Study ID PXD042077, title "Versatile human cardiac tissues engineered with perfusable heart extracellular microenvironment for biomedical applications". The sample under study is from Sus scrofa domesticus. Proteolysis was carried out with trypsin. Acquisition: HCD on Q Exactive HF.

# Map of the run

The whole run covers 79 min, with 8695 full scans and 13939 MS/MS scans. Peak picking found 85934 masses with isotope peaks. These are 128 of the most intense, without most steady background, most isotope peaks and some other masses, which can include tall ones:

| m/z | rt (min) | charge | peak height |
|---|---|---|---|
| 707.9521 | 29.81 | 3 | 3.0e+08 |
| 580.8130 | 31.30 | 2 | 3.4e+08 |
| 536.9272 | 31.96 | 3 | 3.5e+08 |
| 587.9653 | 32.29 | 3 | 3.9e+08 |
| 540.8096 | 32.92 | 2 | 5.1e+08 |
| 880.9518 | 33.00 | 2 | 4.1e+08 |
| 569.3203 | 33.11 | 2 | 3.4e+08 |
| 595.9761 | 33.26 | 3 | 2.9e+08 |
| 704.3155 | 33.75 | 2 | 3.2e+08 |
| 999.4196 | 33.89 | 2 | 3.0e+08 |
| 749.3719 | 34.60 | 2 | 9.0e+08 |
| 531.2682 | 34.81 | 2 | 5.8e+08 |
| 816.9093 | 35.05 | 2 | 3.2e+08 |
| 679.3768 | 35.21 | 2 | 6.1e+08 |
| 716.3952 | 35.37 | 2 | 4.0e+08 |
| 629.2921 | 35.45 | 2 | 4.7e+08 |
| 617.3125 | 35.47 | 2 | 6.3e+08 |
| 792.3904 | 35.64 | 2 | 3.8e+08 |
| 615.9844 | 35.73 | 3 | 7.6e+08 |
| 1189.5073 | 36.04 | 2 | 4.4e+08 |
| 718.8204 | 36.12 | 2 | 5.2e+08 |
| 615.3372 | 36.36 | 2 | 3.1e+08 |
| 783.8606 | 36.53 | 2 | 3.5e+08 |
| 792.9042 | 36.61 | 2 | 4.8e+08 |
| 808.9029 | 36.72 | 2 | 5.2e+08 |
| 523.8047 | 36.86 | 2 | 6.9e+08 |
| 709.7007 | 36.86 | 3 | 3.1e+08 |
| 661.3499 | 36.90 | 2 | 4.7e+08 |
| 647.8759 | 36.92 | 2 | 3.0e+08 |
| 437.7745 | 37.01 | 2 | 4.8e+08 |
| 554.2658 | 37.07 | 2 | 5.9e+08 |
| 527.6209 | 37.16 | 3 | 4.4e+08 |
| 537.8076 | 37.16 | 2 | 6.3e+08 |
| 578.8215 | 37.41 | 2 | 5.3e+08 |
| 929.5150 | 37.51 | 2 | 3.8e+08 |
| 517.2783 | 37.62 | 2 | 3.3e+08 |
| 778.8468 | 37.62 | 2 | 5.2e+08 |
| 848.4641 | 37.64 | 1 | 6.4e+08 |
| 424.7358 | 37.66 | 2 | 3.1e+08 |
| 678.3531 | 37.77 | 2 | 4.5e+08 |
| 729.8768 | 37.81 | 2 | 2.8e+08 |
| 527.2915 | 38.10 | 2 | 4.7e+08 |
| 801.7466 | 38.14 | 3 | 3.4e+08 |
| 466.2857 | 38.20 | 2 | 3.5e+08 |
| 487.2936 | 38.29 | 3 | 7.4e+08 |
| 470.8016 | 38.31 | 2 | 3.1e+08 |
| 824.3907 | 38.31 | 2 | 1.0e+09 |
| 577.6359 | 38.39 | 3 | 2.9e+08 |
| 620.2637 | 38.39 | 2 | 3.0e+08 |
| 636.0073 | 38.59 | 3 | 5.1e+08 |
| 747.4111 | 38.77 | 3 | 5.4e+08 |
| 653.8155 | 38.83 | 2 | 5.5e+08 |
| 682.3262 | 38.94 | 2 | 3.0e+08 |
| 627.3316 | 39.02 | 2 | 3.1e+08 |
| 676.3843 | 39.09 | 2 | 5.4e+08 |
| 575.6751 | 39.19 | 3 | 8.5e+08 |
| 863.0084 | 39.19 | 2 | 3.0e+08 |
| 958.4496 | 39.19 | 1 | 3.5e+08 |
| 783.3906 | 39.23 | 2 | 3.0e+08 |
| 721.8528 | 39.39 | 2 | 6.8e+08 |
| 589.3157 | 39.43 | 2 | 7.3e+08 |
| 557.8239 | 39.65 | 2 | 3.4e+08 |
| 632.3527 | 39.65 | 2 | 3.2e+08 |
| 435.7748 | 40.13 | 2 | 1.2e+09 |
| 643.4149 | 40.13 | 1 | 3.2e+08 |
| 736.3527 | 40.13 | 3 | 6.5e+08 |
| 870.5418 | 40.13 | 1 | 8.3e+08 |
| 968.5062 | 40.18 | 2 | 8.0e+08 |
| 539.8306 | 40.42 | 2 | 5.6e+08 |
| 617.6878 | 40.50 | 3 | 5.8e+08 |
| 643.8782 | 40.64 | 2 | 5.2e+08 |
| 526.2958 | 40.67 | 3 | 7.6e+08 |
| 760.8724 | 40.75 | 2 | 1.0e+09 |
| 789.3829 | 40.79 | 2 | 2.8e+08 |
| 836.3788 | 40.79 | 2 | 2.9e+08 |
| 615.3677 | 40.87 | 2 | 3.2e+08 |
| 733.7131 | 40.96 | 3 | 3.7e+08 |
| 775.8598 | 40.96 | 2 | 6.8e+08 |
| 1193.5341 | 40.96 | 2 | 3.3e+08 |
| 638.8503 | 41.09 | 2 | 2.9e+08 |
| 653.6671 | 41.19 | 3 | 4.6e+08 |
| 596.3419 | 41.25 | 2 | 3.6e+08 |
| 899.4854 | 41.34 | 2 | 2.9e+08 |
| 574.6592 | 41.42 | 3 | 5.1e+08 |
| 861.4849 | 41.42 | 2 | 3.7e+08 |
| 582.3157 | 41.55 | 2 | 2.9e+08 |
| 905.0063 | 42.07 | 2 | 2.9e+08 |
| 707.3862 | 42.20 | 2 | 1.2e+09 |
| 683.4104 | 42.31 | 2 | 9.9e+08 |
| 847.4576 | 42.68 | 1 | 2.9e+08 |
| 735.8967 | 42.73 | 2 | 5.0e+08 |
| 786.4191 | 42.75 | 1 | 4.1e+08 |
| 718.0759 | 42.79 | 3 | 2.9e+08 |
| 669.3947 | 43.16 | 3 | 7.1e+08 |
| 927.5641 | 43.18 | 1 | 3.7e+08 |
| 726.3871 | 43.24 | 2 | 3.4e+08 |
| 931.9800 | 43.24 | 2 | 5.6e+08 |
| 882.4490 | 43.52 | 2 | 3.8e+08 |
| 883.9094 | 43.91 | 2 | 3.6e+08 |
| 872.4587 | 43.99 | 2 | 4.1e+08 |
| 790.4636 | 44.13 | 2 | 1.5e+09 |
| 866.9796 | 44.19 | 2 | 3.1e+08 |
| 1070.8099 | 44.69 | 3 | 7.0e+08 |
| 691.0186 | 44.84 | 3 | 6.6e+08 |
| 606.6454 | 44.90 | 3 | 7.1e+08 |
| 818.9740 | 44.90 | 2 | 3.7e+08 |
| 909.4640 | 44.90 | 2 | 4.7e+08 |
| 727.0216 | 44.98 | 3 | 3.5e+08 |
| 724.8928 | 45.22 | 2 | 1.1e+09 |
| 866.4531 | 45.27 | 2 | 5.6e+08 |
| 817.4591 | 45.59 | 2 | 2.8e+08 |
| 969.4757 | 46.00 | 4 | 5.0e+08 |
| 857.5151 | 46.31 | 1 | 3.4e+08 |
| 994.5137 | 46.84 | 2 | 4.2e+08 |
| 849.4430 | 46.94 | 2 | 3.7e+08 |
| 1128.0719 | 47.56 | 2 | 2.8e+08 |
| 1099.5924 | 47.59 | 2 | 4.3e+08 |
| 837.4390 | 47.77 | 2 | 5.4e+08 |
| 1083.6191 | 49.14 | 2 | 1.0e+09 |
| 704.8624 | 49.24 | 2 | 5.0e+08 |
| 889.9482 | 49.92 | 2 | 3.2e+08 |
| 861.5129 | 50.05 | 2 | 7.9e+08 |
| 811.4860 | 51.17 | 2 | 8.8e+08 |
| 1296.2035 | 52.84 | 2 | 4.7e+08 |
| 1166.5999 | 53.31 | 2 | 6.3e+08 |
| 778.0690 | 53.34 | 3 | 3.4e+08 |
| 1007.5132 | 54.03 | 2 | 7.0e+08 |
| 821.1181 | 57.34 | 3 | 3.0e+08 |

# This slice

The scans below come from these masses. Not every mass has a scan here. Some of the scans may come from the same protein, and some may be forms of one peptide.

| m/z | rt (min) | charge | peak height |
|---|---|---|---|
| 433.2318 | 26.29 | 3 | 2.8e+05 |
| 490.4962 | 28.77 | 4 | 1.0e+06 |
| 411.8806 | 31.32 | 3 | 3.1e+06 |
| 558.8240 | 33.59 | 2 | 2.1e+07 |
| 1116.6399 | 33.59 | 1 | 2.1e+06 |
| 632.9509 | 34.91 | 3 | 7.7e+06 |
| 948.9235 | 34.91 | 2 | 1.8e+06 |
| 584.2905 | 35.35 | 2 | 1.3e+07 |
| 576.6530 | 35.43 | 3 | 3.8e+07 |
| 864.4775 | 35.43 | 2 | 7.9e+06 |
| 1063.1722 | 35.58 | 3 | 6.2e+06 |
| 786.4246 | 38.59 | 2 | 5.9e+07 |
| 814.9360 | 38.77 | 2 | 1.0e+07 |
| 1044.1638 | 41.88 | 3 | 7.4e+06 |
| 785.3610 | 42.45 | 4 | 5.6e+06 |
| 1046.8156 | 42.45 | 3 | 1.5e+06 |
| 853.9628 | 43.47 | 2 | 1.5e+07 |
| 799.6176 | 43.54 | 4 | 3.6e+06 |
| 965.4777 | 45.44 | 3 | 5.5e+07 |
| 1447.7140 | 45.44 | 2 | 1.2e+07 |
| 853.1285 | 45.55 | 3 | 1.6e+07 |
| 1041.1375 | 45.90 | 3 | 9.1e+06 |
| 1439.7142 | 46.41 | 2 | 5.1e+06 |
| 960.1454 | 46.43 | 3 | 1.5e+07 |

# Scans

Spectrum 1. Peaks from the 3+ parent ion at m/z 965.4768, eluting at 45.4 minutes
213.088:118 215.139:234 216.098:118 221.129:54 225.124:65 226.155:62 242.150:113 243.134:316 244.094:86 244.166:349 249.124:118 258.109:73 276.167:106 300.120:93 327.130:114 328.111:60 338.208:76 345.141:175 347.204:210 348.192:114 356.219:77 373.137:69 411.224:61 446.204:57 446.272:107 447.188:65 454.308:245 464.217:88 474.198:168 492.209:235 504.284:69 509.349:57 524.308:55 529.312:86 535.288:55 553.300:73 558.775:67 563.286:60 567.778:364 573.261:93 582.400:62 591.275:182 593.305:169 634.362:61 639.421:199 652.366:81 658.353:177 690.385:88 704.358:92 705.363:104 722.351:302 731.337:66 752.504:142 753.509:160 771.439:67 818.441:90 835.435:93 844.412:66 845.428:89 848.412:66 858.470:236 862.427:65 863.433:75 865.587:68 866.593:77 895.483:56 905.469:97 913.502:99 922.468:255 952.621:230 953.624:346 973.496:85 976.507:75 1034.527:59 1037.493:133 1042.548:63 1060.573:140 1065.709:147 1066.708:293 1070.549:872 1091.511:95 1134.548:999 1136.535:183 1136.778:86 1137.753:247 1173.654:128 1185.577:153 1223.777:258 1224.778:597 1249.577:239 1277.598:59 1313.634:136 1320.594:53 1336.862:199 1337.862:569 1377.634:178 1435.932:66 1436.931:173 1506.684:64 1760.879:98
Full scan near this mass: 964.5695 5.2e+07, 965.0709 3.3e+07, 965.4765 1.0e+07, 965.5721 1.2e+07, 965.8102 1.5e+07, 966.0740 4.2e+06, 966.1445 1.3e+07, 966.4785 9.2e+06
Sequence: ELIQSVKDFLSQEGADPDSIEM[Oxidation]VATR
Est. probability: 0.99
Protein: Laminin subunit beta 2 (A0A8D1VWC1)
Annotation: 215.139 a2 | 225.124 b2-H2O | 243.134 b2 | 258.109 internal EGA | 276.167 y2 | 300.120 internal PDS | 338.208 b3-H2O | 347.204 y3 | 348.192 internal FLS | 356.219 b3 | 373.137 internal EGAD | 446.272 y4 | 447.188 internal EM[Oxidation]VA | 504.284 internal KDFL | 529.312 y5-CH4SO | 553.300 b5-H2O | 558.775 y10-H2O 2+ | 567.778 y10 2+ | 593.305 y5 | 652.366 b6-H2O | 658.353 y6-CH4SO | 722.351 y6 | 771.439 y7-CH4SO | 835.435 y7 | 858.470 y8-CH4SO | 895.483 b8-H2O | 913.502 b8 | 922.468 y8 | 973.496 y9-CH4SO | 1037.493 y9 | 1060.573 b9 | 1070.549 y10-CH4SO | 1134.548 y10 | 1173.654 b10 | 1185.577 y11-CH4SO | 1249.577 y11 | 1313.634 y13-CH4SO | 1377.634 y13 | 1506.684 y14 | 1760.879 b16
Likely co-fragmented peptide: AGDTFVLSAISILGKPLPK (2+), giving 244.094 b3 | 244.166 y2 | 345.141 b4 | 492.209 b5 | 582.400 y5 | 591.275 b6 | 639.421 y6 | 704.358 b7 | 752.504 y7 | 862.427 b9 | 865.587 y8 | 952.621 y9 | 1065.709 y10 | 1223.777 y12 | 1336.862 y13 | 1435.932 y14

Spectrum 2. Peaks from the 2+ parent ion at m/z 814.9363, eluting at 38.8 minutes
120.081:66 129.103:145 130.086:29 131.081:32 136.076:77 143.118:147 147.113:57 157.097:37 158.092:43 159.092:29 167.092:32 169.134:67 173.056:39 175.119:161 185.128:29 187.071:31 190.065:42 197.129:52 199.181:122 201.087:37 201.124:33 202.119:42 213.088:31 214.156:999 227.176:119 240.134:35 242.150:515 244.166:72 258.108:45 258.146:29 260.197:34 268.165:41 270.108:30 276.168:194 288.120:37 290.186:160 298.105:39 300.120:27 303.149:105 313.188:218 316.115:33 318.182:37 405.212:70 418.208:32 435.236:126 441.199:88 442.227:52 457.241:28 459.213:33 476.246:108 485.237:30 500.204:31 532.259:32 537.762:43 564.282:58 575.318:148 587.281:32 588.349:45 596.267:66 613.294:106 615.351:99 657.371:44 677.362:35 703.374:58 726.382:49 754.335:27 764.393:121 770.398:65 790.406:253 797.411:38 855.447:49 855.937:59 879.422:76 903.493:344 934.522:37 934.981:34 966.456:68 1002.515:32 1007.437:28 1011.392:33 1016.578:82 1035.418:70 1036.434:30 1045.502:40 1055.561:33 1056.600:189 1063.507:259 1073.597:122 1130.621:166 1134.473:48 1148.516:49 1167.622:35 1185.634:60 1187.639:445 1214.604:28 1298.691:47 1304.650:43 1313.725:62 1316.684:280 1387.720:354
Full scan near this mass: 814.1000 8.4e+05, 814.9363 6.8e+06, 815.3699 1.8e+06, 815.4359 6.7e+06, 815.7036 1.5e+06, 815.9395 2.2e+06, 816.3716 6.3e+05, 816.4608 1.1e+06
Sequence: [Carbamidomethyl]-ALAEGGGILSQVAETR
Est. probability: 0.70
Protein: Laminin subunit beta 2 (A0A8D1VWC1), if the peptide is right
Annotation: 158.092 y1-NH3 | 175.119 y1 | 185.128 internal LA | 187.071 internal EG | 199.181 internal IL-CO | 201.087 internal AE | 201.124 internal LS | 214.156 a2 | 227.176 internal IL | 242.150 b2 | 258.108 internal AEG | 276.168 y2 | 313.188 b3 | 405.212 y3 | 442.227 b4 | 476.246 y4 | 575.318 y5 | 613.294 b7 | 703.374 y6 | 726.382 b8 | 790.406 y7 | 903.493 y8 | 1016.578 y9 | 1073.597 y10 | 1130.621 y11 | 1187.639 y12 | 1316.684 y13 | 1387.720 y14

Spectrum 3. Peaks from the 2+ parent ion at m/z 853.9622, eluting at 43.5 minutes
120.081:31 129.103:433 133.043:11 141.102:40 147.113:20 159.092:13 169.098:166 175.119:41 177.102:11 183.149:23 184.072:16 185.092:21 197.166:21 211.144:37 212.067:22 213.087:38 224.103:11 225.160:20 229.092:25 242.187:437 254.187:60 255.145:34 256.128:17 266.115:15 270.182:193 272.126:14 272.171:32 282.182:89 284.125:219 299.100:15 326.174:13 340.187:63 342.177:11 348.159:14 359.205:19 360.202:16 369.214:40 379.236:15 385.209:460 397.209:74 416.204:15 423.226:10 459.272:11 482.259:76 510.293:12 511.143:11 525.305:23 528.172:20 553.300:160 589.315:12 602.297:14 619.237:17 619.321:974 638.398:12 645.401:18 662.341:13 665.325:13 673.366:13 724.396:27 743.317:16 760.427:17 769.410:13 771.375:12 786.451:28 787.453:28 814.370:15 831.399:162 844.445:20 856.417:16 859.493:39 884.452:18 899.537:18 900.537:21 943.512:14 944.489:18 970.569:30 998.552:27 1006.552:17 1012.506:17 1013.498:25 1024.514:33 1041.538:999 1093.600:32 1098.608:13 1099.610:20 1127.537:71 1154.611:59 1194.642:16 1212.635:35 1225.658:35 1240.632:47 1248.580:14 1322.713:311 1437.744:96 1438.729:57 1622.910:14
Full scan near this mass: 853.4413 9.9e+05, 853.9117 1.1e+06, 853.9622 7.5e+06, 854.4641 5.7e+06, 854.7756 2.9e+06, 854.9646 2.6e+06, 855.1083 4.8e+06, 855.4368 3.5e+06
Sequence: [Carbamidomethyl]-VLDPAIPIPDPYSPR
Est. probability: 0.75
Protein: Laminin subunit beta 2 (A0A8D1VWC1), if the peptide is right
Annotation: 129.103 a1 | 141.102 internal PA-CO | 169.098 internal PA | 175.119 y1 | 183.149 internal IP-CO | 185.092 internal SP | 211.144 internal IP | 213.087 internal DP | 242.187 a2 | 255.145 y2-NH3 | 270.182 b2 | 272.171 y2 | 282.182 internal PAI | 284.125 internal DPA | 326.174 internal LDP | 342.177 y3-NH3 | 359.205 y3 | 379.236 internal PAIP | 385.209 b3 | 397.209 internal LDPA | 416.204 y7 2+ | 423.226 internal PIPD | 482.259 b4 | 525.305 a5 | 553.300 b5 | 602.297 y5-NH3 | 619.321 y5 | 814.370 y7-NH3 | 831.399 y7 | 944.489 y8 | 1024.514 y9-NH3 | 1041.538 y9 | 1225.658 y11 | 1322.713 y12 | 1437.744 y13

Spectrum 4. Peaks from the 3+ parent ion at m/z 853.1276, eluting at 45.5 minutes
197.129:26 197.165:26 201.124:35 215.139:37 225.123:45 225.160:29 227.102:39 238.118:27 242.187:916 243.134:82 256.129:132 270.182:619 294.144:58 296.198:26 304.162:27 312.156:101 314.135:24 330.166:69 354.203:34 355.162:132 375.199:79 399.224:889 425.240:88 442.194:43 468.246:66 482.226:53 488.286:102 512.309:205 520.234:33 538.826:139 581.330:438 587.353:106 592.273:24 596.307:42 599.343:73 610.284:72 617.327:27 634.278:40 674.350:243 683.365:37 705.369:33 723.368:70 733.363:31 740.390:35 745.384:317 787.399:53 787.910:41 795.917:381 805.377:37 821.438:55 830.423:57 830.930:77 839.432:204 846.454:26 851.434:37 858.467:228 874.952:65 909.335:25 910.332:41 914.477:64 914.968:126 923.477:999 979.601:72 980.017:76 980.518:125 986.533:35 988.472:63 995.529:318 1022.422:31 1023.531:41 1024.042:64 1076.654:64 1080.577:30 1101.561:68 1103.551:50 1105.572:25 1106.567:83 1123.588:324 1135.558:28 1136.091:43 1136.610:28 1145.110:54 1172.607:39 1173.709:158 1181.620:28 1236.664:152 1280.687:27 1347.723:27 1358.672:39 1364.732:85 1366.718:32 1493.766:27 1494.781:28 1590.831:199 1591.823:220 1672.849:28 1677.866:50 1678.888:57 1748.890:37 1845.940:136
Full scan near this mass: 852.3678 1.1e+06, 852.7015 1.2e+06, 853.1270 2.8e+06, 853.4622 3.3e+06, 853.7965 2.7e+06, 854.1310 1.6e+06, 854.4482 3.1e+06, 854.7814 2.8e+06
Sequence: [Carbamidomethyl]-VLELSIPASPEQIQHLAGEIAER
Est. probability: 0.75
Protein: Laminin subunit beta 2 (A0A8D1VWC1), if the peptide is right
Annotation: 201.124 internal LS | 215.139 internal LE-CO | 225.123 internal LE-H2O | 227.102 internal PE | 238.118 internal PAS-H2O | 242.187 a2 | 243.134 internal LE | 256.129 internal PAS | 270.182 b2 | 304.162 y2 | 312.156 internal ELS-H2O | 314.135 internal SPE | 330.166 internal ELS | 355.162 internal PEQ | 375.199 y3 | 399.224 b3 | 442.194 internal SPEQ | 468.246 internal PEQI | 482.226 internal PASPE | 488.286 y4 | 512.309 b4 | 581.330 b5-H2O | 596.307 internal PEQIQ | 599.343 b5 | 610.284 internal PASPEQ | 617.327 y5 | 674.350 y6 | 733.363 internal PEQIQH | 745.384 y7 | 787.399 y14-NH3 2+ | 795.917 y14 2+ | 830.423 y15-H2O 2+ | 830.930 y15-H2O 2+ iso1 | 839.432 y15 2+ | 858.467 y8 | 874.952 y16 2+ | 914.477 y17-H2O 2+ | 914.968 y17-NH3 2+ | 923.477 y17 2+ | 980.017 y18 2+ | 980.518 y18 2+ iso1 | 995.529 y9 | 1023.531 y19 2+ | 1024.042 y19 2+ iso1 | 1105.572 y10-H2O | 1106.567 y10-NH3 | 1123.588 y10 | 1136.091 y21-NH3 2+ | 1236.664 y11 | 1364.732 y12 | 1493.766 y13 | 1494.781 y13 iso1 | 1590.831 y14 | 1591.823 y14 iso1 | 1677.866 y15 | 1748.890 y16 | 1845.940 y17

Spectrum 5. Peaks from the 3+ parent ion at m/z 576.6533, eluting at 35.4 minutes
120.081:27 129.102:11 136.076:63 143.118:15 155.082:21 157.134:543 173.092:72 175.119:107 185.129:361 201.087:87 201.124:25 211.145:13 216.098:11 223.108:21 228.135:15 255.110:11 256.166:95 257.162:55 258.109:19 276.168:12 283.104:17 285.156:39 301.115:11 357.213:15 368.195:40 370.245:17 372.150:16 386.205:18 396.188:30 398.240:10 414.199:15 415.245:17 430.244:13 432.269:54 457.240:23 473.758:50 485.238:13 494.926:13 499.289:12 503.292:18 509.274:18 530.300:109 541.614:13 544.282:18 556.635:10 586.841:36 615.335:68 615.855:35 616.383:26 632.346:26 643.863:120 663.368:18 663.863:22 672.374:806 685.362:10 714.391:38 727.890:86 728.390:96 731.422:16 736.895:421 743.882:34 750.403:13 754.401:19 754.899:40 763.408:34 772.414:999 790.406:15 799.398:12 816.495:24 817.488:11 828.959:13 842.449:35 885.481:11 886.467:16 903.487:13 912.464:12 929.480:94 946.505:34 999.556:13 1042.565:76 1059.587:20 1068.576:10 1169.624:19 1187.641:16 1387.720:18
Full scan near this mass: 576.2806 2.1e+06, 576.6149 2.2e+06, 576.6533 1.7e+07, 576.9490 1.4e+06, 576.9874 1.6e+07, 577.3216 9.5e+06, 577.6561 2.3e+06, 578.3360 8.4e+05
Sequence: ALAEGGGILSQVAETRR
Est. probability: 0.99
Protein: Laminin subunit beta 2 (A0A8D1VWC1)
Annotation: 157.134 a2 | 173.092 internal AE-CO | 175.119 y1 | 185.129 b2 | 201.087 internal AE | 201.124 internal LS | 216.098 internal SQ | 228.135 internal QV | 256.166 b3 | 258.109 internal AEG | 285.156 internal GGGI | 301.115 internal EGGG | 386.205 internal SQVA | 415.245 y3-NH3 | 430.244 y7 2+ | 432.269 y3 | 473.758 y8 2+ | 530.300 y9 2+ | 544.282 y4-NH3 | 586.841 y10 2+ | 632.346 y5 | 643.863 y12 2+ | 663.368 y13-H2O 2+ | 663.863 y13-NH3 2+ | 672.374 y13 2+ | 714.391 y6-NH3 | 727.890 y14-H2O 2+ | 728.390 y14-H2O 2+ iso1 | 731.422 y6 | 736.895 y14 2+ | 763.408 y15-H2O 2+ | 772.414 y15 2+ | 828.959 y16 2+ | 842.449 y7-NH3 | 929.480 y8-NH3 | 946.505 y8 | 1042.565 y9-NH3 | 1059.587 y9

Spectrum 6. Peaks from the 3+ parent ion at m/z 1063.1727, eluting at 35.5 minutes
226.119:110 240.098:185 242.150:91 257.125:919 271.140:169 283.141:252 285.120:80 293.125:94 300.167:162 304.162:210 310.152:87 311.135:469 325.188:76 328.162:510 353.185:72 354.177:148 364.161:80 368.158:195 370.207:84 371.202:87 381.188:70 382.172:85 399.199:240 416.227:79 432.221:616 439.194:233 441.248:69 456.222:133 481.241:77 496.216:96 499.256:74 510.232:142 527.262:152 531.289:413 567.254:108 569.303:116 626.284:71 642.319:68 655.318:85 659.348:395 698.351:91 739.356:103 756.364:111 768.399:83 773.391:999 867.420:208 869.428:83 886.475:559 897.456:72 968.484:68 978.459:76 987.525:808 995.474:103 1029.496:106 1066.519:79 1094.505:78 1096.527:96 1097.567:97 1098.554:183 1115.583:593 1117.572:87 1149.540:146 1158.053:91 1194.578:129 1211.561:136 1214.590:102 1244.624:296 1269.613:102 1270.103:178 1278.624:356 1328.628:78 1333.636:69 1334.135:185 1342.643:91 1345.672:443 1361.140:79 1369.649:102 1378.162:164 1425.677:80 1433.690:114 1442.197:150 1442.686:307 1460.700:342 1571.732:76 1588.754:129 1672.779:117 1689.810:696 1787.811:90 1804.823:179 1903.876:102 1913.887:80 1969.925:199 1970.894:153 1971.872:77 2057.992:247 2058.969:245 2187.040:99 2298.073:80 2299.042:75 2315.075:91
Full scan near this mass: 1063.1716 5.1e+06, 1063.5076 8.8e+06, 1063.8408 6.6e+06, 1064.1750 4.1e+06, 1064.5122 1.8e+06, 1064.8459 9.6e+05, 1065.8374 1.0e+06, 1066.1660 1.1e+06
Sequence: no confident match

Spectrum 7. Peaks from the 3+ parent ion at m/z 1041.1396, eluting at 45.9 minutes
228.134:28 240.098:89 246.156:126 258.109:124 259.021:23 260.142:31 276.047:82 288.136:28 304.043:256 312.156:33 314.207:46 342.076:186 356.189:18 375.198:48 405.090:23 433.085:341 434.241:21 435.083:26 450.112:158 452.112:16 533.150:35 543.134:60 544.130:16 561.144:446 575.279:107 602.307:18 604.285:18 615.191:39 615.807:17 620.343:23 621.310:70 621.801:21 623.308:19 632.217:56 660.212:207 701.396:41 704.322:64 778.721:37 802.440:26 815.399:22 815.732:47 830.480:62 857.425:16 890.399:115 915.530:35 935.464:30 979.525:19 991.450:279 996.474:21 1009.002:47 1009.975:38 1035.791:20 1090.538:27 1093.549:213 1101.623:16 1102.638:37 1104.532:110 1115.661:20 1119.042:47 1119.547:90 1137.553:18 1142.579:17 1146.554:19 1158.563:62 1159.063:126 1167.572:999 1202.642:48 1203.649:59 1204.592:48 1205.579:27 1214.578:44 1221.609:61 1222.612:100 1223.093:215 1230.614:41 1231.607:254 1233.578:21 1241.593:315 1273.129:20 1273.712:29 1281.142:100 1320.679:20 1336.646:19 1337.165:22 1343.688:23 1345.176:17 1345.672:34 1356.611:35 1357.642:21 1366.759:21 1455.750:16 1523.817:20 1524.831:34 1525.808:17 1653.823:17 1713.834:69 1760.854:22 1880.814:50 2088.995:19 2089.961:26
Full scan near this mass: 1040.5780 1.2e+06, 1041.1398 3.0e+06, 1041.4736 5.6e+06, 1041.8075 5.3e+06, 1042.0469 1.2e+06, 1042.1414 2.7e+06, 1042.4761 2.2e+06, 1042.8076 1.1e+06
Sequence: C[Pyro-carbamidomethyl]C[Carbamidomethyl]EQVQPGYFRPFLDHLTWEAEEAR
Est. probability: 0.90
Protein: a variant or close relative of Laminin subunit beta 2 (A0A8D1VWC1)
Annotation: 228.134 internal QV | 240.098 internal EQ-H2O | 246.156 y2 | 258.109 internal EQ | 260.142 internal TW-CO | 276.047 a2 | 288.136 internal TW | 304.043 b2 | 375.198 y3 | 405.090 a3 | 433.085 b3 | 533.150 a4 | 543.134 b4-H2O | 561.144 b4 | 575.279 y5 | 632.217 a5 | 660.212 b5 | 704.322 y6 | 857.425 y14 2+ | 890.399 y7 | 935.464 y15 2+ | 991.450 y8 | 1009.002 y16 2+ | 1090.538 y17 2+ | 1104.532 y9 | 1119.042 y18 2+ | 1119.547 y18 2+ iso1 | 1158.563 y19-H2O 2+ | 1159.063 y19-NH3 2+ | 1167.572 y19 2+ | 1223.093 y20-NH3 2+ | 1231.607 y20 2+ | 1241.593 y10 | 1281.142 y21 2+ | 1336.646 y22-NH3 2+ | 1345.176 y22 2+ | 1345.672 y22 2+ iso1 | 1356.611 y11 | 1713.834 y14 | 1880.814 b15

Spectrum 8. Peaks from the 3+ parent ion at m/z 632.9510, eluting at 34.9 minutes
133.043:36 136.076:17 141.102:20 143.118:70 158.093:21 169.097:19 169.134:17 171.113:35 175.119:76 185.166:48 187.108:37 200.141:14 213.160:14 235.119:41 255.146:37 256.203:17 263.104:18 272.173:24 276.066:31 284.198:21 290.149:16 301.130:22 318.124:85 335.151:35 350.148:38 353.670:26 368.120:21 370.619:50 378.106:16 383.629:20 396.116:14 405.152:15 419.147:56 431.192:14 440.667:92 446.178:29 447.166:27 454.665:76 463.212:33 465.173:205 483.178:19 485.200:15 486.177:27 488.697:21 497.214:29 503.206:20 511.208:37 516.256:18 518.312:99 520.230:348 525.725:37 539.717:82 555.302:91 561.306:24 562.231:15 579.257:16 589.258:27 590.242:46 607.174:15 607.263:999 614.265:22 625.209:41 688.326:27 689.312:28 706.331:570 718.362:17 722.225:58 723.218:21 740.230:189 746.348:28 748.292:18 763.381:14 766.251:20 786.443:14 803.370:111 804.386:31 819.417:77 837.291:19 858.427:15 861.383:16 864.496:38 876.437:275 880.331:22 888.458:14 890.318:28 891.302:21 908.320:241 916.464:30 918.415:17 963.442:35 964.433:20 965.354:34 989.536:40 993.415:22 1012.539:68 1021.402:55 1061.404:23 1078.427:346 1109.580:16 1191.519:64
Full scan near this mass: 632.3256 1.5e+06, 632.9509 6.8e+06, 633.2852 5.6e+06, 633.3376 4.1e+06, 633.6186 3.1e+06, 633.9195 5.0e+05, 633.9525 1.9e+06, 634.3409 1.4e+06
Sequence: C[Carbamidomethyl]DPHDDPALGLVSGQC[Carbamidomethyl]R
Est. probability: 0.99
Protein: Laminin subunit beta 2 (A0A8D1VWC1)
Annotation: 133.043 a1 | 141.102 internal PA-CO | 143.118 internal LG-CO | 158.093 y1-NH3 | 169.097 internal PA | 171.113 internal LG | 175.119 y1 | 185.166 internal LV-CO | 187.108 internal VS | 213.160 internal LV | 235.119 internal PH | 276.066 b2 | 284.198 internal LGL | 318.124 y2-NH3 | 335.151 y2 | 350.148 internal DPH | 353.670 y6 2+ | 368.120 internal HDD | 370.619 b6 2+ | 419.147 b7 2+ | 446.178 y3-NH3 | 454.665 b8 2+ | 463.212 y3 | 465.173 internal DPHD | 503.206 y4-NH3 | 511.208 b9 2+ | 520.230 y4 | 539.717 b10 2+ | 562.231 internal PHDDP | 589.258 y5-H2O | 590.242 y5-NH3 | 607.263 y5 | 625.209 b5 | 688.326 y6-H2O | 689.312 b13 2+ | 706.331 y6 | 722.225 b6-H2O | 740.230 b6 | 819.417 y7 | 837.291 b7 | 858.427 y8-H2O | 876.437 y8 | 880.331 a8 | 890.318 b8-H2O | 908.320 b8 | 993.415 a9 | 1021.402 b9 | 1078.427 b10 | 1191.519 b11

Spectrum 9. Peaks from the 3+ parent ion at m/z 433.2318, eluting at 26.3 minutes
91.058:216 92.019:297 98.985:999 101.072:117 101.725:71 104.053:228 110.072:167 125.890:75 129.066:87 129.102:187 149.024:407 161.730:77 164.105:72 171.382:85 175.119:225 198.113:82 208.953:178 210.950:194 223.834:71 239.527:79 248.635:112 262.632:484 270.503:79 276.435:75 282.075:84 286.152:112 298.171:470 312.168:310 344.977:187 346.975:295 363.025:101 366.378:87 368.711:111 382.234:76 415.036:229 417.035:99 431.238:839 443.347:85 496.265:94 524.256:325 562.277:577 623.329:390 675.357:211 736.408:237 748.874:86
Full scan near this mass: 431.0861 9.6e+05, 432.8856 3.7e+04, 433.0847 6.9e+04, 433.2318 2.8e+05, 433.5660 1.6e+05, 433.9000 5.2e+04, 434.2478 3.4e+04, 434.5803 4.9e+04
Sequence: HRTEVLMGAQR
Est. probability: 0.99
Protein: Laminin subunit beta 2 (A0A8D1VWC1)
Annotation: 101.072 imm Q | 104.053 imm M | 110.072 imm H | 129.066 internal GA | 175.119 y1 | 198.113 b3 2+ | 262.632 b4 2+ | 286.152 y2-NH3 | 312.168 b5 2+ | 368.711 b6 2+ | 431.238 y4 | 496.265 a4 | 524.256 b4 | 562.277 y5 | 623.329 b5 | 675.357 y6 | 736.408 b6

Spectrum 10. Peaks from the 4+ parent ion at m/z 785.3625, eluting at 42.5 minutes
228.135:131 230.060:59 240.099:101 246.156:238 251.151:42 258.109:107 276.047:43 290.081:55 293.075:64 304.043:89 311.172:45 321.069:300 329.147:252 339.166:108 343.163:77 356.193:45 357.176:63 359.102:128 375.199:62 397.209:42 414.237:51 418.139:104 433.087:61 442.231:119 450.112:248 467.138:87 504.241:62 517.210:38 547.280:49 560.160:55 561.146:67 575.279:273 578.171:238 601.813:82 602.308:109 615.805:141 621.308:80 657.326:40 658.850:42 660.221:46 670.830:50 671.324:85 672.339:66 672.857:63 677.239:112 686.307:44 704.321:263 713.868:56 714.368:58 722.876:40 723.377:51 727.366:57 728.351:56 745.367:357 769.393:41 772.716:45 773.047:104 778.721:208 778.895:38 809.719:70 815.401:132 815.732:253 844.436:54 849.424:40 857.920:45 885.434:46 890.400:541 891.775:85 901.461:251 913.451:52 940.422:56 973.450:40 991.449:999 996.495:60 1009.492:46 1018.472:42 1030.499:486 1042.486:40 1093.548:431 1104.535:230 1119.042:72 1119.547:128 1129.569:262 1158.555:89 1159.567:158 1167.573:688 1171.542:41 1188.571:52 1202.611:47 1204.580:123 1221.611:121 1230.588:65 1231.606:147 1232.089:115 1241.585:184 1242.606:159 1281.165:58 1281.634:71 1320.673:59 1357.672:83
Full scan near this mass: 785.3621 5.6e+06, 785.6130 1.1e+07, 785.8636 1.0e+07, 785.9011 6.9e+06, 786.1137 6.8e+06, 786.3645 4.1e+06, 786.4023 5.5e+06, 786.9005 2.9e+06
Relative to scan 7, the neutral mass is about 17.02 Da heavier. Shared peaks include that scan's y6, y7, y8, y9, y10, y18 2+, y19 2+ and y20 2+. Shifted by that mass: scan 7's b2 to 321.069, b3 to 450.112, b4 to 578.171, b5 to 677.239.
Sequence: C[Carbamidomethyl]C[Carbamidomethyl]EQVQPGYFRPFLDHLTWEAEEAR
Est. probability: 0.99
Protein: a variant or close relative of Laminin subunit beta 2 (A0A8D1VWC1)
Annotation: 228.135 internal QV | 240.099 internal EQ-H2O | 246.156 y2 | 251.151 internal HL | 258.109 internal EQ | 290.081 internal C[Carbamidomethyl]E | 293.075 a2 | 321.069 b2 | 339.166 internal EQV-H2O | 356.193 internal QVQ | 357.176 internal EQV | 375.199 y3 | 418.139 internal C[Carbamidomethyl]EQ | 450.112 b3 | 504.241 y4 | 517.210 internal C[Carbamidomethyl]EQV | 560.160 b4-H2O | 561.146 b4-NH3 | 575.279 y5 | 578.171 b4 | 677.239 b5 | 686.307 y6-H2O | 704.321 y6 | 778.721 y19 3+ | 890.400 y7 | 940.422 b15-H2O 2+ | 991.449 y8 | 1104.535 y9 | 1119.042 y18 2+ | 1119.547 y18 2+ iso1 | 1158.555 y19-H2O 2+ | 1167.573 y19 2+ | 1231.606 y20 2+ | 1241.585 y10

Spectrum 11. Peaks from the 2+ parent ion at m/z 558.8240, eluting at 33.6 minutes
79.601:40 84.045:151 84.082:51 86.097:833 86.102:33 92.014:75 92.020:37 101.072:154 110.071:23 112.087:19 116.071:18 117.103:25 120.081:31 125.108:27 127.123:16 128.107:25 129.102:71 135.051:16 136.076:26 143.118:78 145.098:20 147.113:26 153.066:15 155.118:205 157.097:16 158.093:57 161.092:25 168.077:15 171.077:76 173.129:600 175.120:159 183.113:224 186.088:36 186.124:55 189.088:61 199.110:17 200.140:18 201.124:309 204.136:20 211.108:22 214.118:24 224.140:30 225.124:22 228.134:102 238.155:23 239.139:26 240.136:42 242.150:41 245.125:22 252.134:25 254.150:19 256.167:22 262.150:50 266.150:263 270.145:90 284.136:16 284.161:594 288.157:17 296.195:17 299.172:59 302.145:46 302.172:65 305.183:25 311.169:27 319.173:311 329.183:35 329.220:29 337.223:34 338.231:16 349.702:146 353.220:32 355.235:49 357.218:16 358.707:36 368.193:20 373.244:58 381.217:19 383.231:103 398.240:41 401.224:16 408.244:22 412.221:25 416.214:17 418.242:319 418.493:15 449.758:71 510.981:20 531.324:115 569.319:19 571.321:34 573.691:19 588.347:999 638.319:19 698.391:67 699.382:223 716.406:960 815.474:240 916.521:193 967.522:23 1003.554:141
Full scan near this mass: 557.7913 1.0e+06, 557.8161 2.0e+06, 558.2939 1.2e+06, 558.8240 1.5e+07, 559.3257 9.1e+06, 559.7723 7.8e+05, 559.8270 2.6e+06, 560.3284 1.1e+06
Sequence: LSTVQGIVGSR
Est. probability: 0.99
Protein: Laminin subunit beta 2 (A0A8D1VWC1)
Annotation: 84.045 imm Q-NH3 | 86.097 imm L/I | 101.072 imm Q | 112.087 imm R-NH3 | 129.102 internal VG-CO | 157.097 internal VG | 158.093 y1-NH3 | 161.092 internal ST-CO | 171.077 internal ST-H2O | 173.129 a2 | 175.120 y1 | 183.113 b2-H2O | 186.088 internal QG | 189.088 internal ST | 200.140 internal VQ-CO | 201.124 b2 | 228.134 internal VQ | 245.125 y2-NH3 | 262.150 y2 | 270.145 internal STV-H2O | 284.161 b3-H2O | 288.157 internal STV | 299.172 internal QGI | 302.145 y3-NH3 | 302.172 b3 | 311.169 internal TVQ-H2O | 319.173 y3 | 329.183 internal TVQ | 349.702 y7-H2O 2+ | 358.707 y7 2+ | 383.231 b4-H2O | 398.240 internal VQGI | 408.244 y8 2+ | 416.214 internal STVQ | 418.242 y4 | 449.758 y9-H2O 2+ | 531.324 y5 | 571.321 y6-NH3 | 588.347 y6 | 698.391 y7-H2O | 699.382 y7-NH3 | 716.406 y7 | 815.474 y8 | 916.521 y9 | 1003.554 y10

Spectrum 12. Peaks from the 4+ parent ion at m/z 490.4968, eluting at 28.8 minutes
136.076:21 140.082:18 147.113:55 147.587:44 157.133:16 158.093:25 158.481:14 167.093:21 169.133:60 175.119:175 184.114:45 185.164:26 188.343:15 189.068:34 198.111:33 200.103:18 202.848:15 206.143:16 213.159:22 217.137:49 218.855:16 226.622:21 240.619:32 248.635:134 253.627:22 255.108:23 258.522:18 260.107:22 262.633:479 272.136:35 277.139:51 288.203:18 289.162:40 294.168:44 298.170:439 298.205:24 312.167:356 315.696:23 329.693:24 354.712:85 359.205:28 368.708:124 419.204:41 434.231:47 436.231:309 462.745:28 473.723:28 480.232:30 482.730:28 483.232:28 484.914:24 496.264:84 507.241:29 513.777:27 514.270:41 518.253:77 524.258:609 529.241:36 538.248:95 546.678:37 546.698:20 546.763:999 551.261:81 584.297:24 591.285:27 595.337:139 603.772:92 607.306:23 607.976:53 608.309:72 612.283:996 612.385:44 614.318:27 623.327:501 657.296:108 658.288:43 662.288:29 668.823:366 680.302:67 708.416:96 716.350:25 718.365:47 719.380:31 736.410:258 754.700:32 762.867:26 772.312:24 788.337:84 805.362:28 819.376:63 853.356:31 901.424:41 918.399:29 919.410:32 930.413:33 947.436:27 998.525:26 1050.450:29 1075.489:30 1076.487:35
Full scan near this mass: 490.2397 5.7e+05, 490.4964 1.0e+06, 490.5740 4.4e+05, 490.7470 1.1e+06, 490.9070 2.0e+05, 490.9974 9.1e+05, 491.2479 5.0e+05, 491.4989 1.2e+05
Against scan 9, the neutral mass is about 661.28 Da heavier. Shared peaks include that scan's b3 2+, b4, b4 2+, b5, b5 2+, b6, b6 2+ and y1.
Sequence: HRTEVLMGAQREDFNR
Est. probability: 0.99
Protein: Laminin subunit beta 2 (A0A8D1VWC1)
Annotation: 147.587 b2 2+ | 158.093 y1-NH3 | 175.119 y1 | 185.164 internal VL-CO | 189.068 internal MG | 198.111 b3 2+ | 200.103 internal AQ | 213.159 internal VL | 253.627 b4-H2O 2+ | 260.107 internal MGA | 262.633 b4 2+ | 272.136 y2-NH3 | 277.139 b2-NH3 | 289.162 y2 | 294.168 b2 | 312.167 b5 2+ | 368.708 b6 2+ | 419.204 y3-NH3 | 434.231 b7 2+ | 436.231 y3 | 462.745 b8 2+ | 482.730 y7 2+ | 483.232 y7 2+ iso1 | 496.264 a4 | 518.253 y8 2+ | 524.258 b4 | 529.241 internal QRED | 538.248 y9-NH3 2+ | 546.763 y9 2+ | 551.261 y4 | 603.772 y10-NH3 2+ | 607.976 y15 3+ | 608.309 y15 3+ iso1 | 612.283 y10 2+ | 623.327 b5 | 662.288 y5-H2O | 668.823 y11 2+ | 680.302 y5 | 708.416 a6 | 718.365 y12 2+ | 719.380 b6-NH3 | 736.410 b6 | 819.376 y6-NH3 | 947.436 y7-NH3 | 1075.489 y9-NH3 | 1076.487 y9-NH3 iso1

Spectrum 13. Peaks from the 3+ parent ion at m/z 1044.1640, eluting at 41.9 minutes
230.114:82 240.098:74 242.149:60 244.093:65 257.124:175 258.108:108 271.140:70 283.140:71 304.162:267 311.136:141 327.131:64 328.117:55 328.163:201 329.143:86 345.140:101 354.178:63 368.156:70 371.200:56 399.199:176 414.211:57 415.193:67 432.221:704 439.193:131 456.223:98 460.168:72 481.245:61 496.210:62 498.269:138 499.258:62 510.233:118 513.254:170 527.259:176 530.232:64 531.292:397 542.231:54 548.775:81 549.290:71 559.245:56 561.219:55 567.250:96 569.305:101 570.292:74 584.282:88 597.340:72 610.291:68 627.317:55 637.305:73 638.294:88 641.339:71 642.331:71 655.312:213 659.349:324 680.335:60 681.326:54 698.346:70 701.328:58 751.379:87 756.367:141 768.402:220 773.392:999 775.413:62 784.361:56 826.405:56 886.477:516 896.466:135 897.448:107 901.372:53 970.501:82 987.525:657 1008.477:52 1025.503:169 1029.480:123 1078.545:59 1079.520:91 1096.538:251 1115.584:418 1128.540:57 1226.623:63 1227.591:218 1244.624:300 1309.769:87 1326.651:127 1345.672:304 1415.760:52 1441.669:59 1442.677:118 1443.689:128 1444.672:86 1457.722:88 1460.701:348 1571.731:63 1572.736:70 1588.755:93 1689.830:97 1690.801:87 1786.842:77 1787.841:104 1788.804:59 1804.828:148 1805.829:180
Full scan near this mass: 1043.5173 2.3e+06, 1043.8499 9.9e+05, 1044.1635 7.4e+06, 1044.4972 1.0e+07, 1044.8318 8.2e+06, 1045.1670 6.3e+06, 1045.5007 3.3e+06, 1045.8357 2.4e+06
Sequence: AQGAAQGAIQEAMVDTQDTEQTLNQVQER
Est. probability: 0.99
Protein: Laminin subunit beta 2 (A0A8D1VWC1)
Annotation: 230.114 internal TQ | 240.098 b3-NH3 | 242.149 internal IQ | 244.093 internal QD | 257.124 b3 | 258.108 internal QE | 271.140 internal AAQ | 304.162 y2 | 311.136 b4-NH3 | 327.131 internal DTQ-H2O | 328.163 b4 | 345.140 internal DTQ | 399.199 b5 | 414.211 y3-H2O | 415.193 y3-NH3 | 432.221 y3 | 460.168 internal DTQD | 510.233 b6-NH3 | 527.259 b6 | 531.292 y4 | 549.290 y9-H2O 2+ | 567.250 b7-NH3 | 584.282 b7 | 637.305 b8-H2O | 638.294 b8-NH3 | 641.339 y5-H2O | 655.312 b8 | 659.349 y5 | 751.379 b9-NH3 | 756.367 y6-NH3 | 768.402 b9 | 773.392 y6 | 886.477 y7 | 896.466 b10 | 970.501 y8-NH3 | 987.525 y8 | 1008.477 b11-NH3 | 1025.503 b11 | 1079.520 b12-NH3 | 1096.538 b12 | 1115.584 y9 | 1226.623 y10-H2O | 1227.591 b13 | 1244.624 y10 | 1326.651 b14 | 1345.672 y11 | 1441.669 b15 | 1442.677 y12-H2O | 1443.689 y12-NH3 | 1460.701 y12 | 1571.731 y13-NH3 | 1572.736 y13-NH3 iso1 | 1588.755 y13 | 1786.842 y15-H2O | 1787.841 y15-H2O iso1 | 1804.828 y15 | 1805.829 y15 iso1

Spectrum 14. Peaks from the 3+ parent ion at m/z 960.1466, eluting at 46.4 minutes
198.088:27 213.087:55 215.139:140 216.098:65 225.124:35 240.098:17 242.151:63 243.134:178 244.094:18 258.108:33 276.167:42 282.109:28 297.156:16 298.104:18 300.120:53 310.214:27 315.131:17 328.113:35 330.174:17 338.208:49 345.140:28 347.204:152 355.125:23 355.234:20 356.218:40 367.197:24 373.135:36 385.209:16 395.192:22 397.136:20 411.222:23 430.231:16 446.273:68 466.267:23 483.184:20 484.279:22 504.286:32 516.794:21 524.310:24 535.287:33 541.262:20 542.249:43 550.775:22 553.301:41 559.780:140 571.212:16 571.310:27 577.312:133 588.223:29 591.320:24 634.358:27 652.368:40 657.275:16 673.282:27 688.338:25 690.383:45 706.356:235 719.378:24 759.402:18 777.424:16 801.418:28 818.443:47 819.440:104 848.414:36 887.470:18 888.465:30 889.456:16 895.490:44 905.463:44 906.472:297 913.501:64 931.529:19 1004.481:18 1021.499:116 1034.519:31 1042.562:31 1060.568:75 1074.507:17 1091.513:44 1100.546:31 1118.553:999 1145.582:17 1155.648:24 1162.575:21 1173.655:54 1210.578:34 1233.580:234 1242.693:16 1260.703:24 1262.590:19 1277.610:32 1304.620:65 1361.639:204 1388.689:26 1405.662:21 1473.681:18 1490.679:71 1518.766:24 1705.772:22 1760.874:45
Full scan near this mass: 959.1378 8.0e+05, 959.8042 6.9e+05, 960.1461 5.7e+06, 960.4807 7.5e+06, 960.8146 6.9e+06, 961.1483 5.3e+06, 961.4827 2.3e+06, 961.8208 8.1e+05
Relative to scan 1, this peptide measures about 15.99 Da lighter. The peaks in common include that scan's b3, b8, b9, b10, b16, y2, y3 and y4. Shifted by that mass: scan 1's y5 to 577.312, y6 to 706.356, y7 to 819.440, y8 to 906.472, y9 to 1021.499.
Sequence: ELIQSVKDFLSQEGADPDSIEMVATR
Est. probability: 0.99
Protein: Laminin subunit beta 2 (A0A8D1VWC1)
Annotation: 198.088 internal QS-H2O | 213.087 internal DP | 215.139 a2 | 216.098 internal QS | 225.124 b2-H2O | 240.098 internal QE-H2O | 242.151 internal IQ | 243.134 b2 | 244.094 internal GAD | 258.108 internal QE | 276.167 y2 | 282.109 internal PDS-H2O | 300.120 internal PDS | 315.131 internal QEG | 328.113 internal DPD | 338.208 b3-H2O | 345.140 internal SQE | 347.204 y3 | 355.234 internal LIQ | 356.218 b3 | 373.135 internal EGAD | 430.231 internal SVKD | 446.273 y4 | 466.267 b4-H2O | 484.279 b4 | 504.286 internal KDFL | 542.249 internal PDSIE | 550.775 y10-H2O 2+ | 553.301 b5-H2O | 559.780 y10 2+ | 571.310 b5 | 577.312 y5 | 652.368 b6-H2O | 706.356 y6 | 759.402 b13 2+ | 819.440 y7 | 888.465 y8-H2O | 895.490 b8-H2O | 906.472 y8 | 913.501 b8 | 1004.481 y9-NH3 | 1021.499 y9 | 1042.562 b9-H2O | 1060.568 b9 | 1100.546 y10-H2O | 1118.553 y10 | 1155.648 b10-H2O | 1173.655 b10 | 1233.580 y11 | 1304.620 y12 | 1361.639 y13 | 1490.679 y14 | 1705.772 y16 | 1760.874 b16

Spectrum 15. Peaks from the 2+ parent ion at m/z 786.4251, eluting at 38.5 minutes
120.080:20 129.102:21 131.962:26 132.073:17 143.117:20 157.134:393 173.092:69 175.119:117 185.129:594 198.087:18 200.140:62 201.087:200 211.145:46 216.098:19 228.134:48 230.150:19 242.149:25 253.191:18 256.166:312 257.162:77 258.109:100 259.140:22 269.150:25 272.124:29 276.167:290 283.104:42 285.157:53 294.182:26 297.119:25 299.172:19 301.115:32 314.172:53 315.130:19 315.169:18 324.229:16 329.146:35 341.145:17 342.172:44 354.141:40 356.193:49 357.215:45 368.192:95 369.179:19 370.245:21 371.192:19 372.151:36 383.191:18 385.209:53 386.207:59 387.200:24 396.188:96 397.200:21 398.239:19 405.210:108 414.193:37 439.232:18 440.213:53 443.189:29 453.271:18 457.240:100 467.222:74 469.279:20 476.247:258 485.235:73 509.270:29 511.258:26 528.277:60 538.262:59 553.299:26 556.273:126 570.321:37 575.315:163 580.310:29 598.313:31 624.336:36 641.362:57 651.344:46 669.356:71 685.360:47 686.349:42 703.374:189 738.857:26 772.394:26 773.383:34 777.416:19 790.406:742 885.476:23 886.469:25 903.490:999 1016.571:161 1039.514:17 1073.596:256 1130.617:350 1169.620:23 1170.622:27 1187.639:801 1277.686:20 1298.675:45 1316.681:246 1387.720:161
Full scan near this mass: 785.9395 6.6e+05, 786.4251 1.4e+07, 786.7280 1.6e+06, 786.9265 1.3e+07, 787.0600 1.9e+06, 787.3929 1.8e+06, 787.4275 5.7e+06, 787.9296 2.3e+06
Against scan 5, the neutral mass is about 156.10 Da lighter. Shared peaks include scan 5's b2, b3 and y1. Moved by the same mass: scan 5's y3 to 276.167 (y2 here), y5 to 476.247 (y4 here), y6 to 575.315 (y5 here), y8 to 790.406 (y7 here), y9 to 903.490 (y8 here).
Sequence: ALAEGGGILSQVAETR
Est. probability: 0.99
Protein: Laminin subunit beta 2 (A0A8D1VWC1)
Annotation: 157.134 a2 | 173.092 internal AE-CO | 175.119 y1 | 185.129 b2 | 198.087 internal SQ-H2O | 200.140 internal QV-CO | 201.087 internal AE | 216.098 internal SQ | 228.134 internal QV | 256.166 b3 | 258.109 internal AEG | 259.140 y2-NH3 | 276.167 y2 | 285.157 internal GGGI | 299.172 internal QVA | 301.115 internal EGGG | 314.172 internal LAE | 315.130 internal AEGG | 315.169 internal SQV | 357.215 a4 | 371.192 internal LAEG | 385.209 b4 | 387.200 y3-H2O | 405.210 y3 | 476.247 y4 | 528.277 a7 | 538.262 b7-H2O | 556.273 b7 | 575.315 y5 | 641.362 a8 | 651.344 b8-H2O | 669.356 b8 | 685.360 y6-H2O | 686.349 y6-NH3 | 703.374 y6 | 772.394 y7-H2O | 773.383 y7-NH3 | 777.416 parent-H2O 2+ | 790.406 y7 | 885.476 y8-H2O | 886.469 y8-NH3 | 903.490 y8 | 1016.571 y9 | 1073.596 y10 | 1130.617 y11 | 1169.620 y12-H2O | 1170.622 y12-NH3 | 1187.639 y12 | 1298.675 y13-H2O | 1316.681 y13 | 1387.720 y14

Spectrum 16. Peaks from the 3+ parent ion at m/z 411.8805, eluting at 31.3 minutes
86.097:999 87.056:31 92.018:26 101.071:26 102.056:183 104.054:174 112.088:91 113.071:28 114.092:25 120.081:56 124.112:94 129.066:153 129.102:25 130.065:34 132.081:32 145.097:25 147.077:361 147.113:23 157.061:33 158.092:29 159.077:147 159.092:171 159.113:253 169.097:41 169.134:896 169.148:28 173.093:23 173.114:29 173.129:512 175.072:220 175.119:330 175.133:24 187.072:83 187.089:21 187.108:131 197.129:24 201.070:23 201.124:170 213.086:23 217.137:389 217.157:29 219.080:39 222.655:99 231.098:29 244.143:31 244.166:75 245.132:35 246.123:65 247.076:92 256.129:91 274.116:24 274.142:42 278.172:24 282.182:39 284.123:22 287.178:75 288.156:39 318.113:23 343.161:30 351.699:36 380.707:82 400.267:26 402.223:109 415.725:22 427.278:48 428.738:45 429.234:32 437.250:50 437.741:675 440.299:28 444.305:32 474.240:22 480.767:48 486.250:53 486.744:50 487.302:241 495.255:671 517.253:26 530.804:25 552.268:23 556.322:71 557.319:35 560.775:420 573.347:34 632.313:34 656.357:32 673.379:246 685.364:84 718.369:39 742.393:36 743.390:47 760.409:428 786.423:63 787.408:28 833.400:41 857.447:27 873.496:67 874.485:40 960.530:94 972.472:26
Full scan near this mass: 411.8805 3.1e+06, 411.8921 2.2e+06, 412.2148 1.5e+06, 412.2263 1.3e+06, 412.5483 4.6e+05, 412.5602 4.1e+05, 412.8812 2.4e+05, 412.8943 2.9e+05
Sequence: LMDATEELRR
Est. probability: 0.99
Protein: Laminin subunit beta 2 (A0A8D1VWC1)
Annotation: 86.097 imm L/I | 102.056 imm E | 104.054 imm M | 112.088 imm R-NH3 | 145.097 internal AT-CO | 158.092 y1-NH3 | 159.077 internal DA-CO | 173.093 internal AT | 175.119 y1 | 187.072 internal DA | 213.086 internal TE-H2O | 217.137 a2 | 219.080 internal MD-CO | 222.655 y3 2+ | 231.098 internal TE | 245.132 b2 | 247.076 internal MD | 278.172 y4-H2O 2+ | 287.178 y4 2+ | 318.113 internal MDA | 351.699 y5 2+ | 402.223 y6 2+ | 427.278 y3-NH3 | 428.738 y7-H2O 2+ | 437.741 y7 2+ | 444.305 y3 | 486.250 y8-H2O 2+ | 486.744 y8-NH3 2+ | 495.255 y8 2+ | 556.322 y4-NH3 | 560.775 y9 2+ | 573.347 y4 | 685.364 y5-NH3 | 857.447 y7-NH3 | 972.472 y8-NH3

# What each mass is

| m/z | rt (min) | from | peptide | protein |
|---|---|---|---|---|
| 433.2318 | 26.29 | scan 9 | HRTEVLMGAQR | Laminin subunit beta 2 (A0A8D1VWC1) |
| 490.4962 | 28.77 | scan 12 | HRTEVLMGAQREDFNR | Laminin subunit beta 2 (A0A8D1VWC1) |
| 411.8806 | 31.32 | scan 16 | LMDATEELRR | Laminin subunit beta 2 (A0A8D1VWC1) |
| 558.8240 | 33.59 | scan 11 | LSTVQGIVGSR | Laminin subunit beta 2 (A0A8D1VWC1) |
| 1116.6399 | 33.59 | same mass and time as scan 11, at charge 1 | LSTVQGIVGSR | Laminin subunit beta 2 (A0A8D1VWC1) |
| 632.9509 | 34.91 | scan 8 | C[Carbamidomethyl]DPHDDPALGLVSGQC[Carbamidomethyl]R | Laminin subunit beta 2 (A0A8D1VWC1) |
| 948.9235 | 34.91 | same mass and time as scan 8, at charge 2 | C[Carbamidomethyl]DPHDDPALGLVSGQC[Carbamidomethyl]R | Laminin subunit beta 2 (A0A8D1VWC1) |
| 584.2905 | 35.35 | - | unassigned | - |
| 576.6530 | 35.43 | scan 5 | ALAEGGGILSQVAETRR | Laminin subunit beta 2 (A0A8D1VWC1) |
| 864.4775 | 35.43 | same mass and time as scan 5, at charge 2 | ALAEGGGILSQVAETRR | Laminin subunit beta 2 (A0A8D1VWC1) |
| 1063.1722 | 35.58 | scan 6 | unassigned | - |
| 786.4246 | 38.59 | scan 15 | ALAEGGGILSQVAETR | Laminin subunit beta 2 (A0A8D1VWC1) |
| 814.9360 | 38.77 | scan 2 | [Carbamidomethyl]-ALAEGGGILSQVAETR (uncertain) | Laminin subunit beta 2 (A0A8D1VWC1), if the peptide is right |
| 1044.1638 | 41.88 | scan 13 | AQGAAQGAIQEAMVDTQDTEQTLNQVQER | Laminin subunit beta 2 (A0A8D1VWC1) |
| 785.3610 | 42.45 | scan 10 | C[Carbamidomethyl]C[Carbamidomethyl]EQVQPGYFRPFLDHLTWEAEEAR | a variant or close relative of Laminin subunit beta 2 (A0A8D1VWC1) |
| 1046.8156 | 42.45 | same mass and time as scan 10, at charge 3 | C[Carbamidomethyl]C[Carbamidomethyl]EQVQPGYFRPFLDHLTWEAEEAR | a variant or close relative of Laminin subunit beta 2 (A0A8D1VWC1) |
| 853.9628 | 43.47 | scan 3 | [Carbamidomethyl]-VLDPAIPIPDPYSPR (uncertain) | Laminin subunit beta 2 (A0A8D1VWC1), if the peptide is right |
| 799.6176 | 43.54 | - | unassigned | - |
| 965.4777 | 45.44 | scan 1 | ELIQSVKDFLSQEGADPDSIEM[Oxidation]VATR | Laminin subunit beta 2 (A0A8D1VWC1) |
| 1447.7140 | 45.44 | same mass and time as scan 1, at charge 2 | ELIQSVKDFLSQEGADPDSIEM[Oxidation]VATR | Laminin subunit beta 2 (A0A8D1VWC1) |
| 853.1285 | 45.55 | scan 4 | [Carbamidomethyl]-VLELSIPASPEQIQHLAGEIAER (uncertain) | Laminin subunit beta 2 (A0A8D1VWC1), if the peptide is right |
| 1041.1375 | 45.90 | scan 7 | C[Pyro-carbamidomethyl]C[Carbamidomethyl]EQVQPGYFRPFLDHLTWEAEEAR | a variant or close relative of Laminin subunit beta 2 (A0A8D1VWC1) |
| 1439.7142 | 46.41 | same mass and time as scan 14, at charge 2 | ELIQSVKDFLSQEGADPDSIEMVATR | Laminin subunit beta 2 (A0A8D1VWC1) |
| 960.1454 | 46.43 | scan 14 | ELIQSVKDFLSQEGADPDSIEMVATR | Laminin subunit beta 2 (A0A8D1VWC1) |

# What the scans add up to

- Scans 1, 5, 7, 8, 9, 10, 11, 12, 13, 14, 15 and 16: 10 peptides of Laminin subunit beta 2 (A0A8D1VWC1) or of its close relatives. Scans 2, 3 and 4 may belong here too.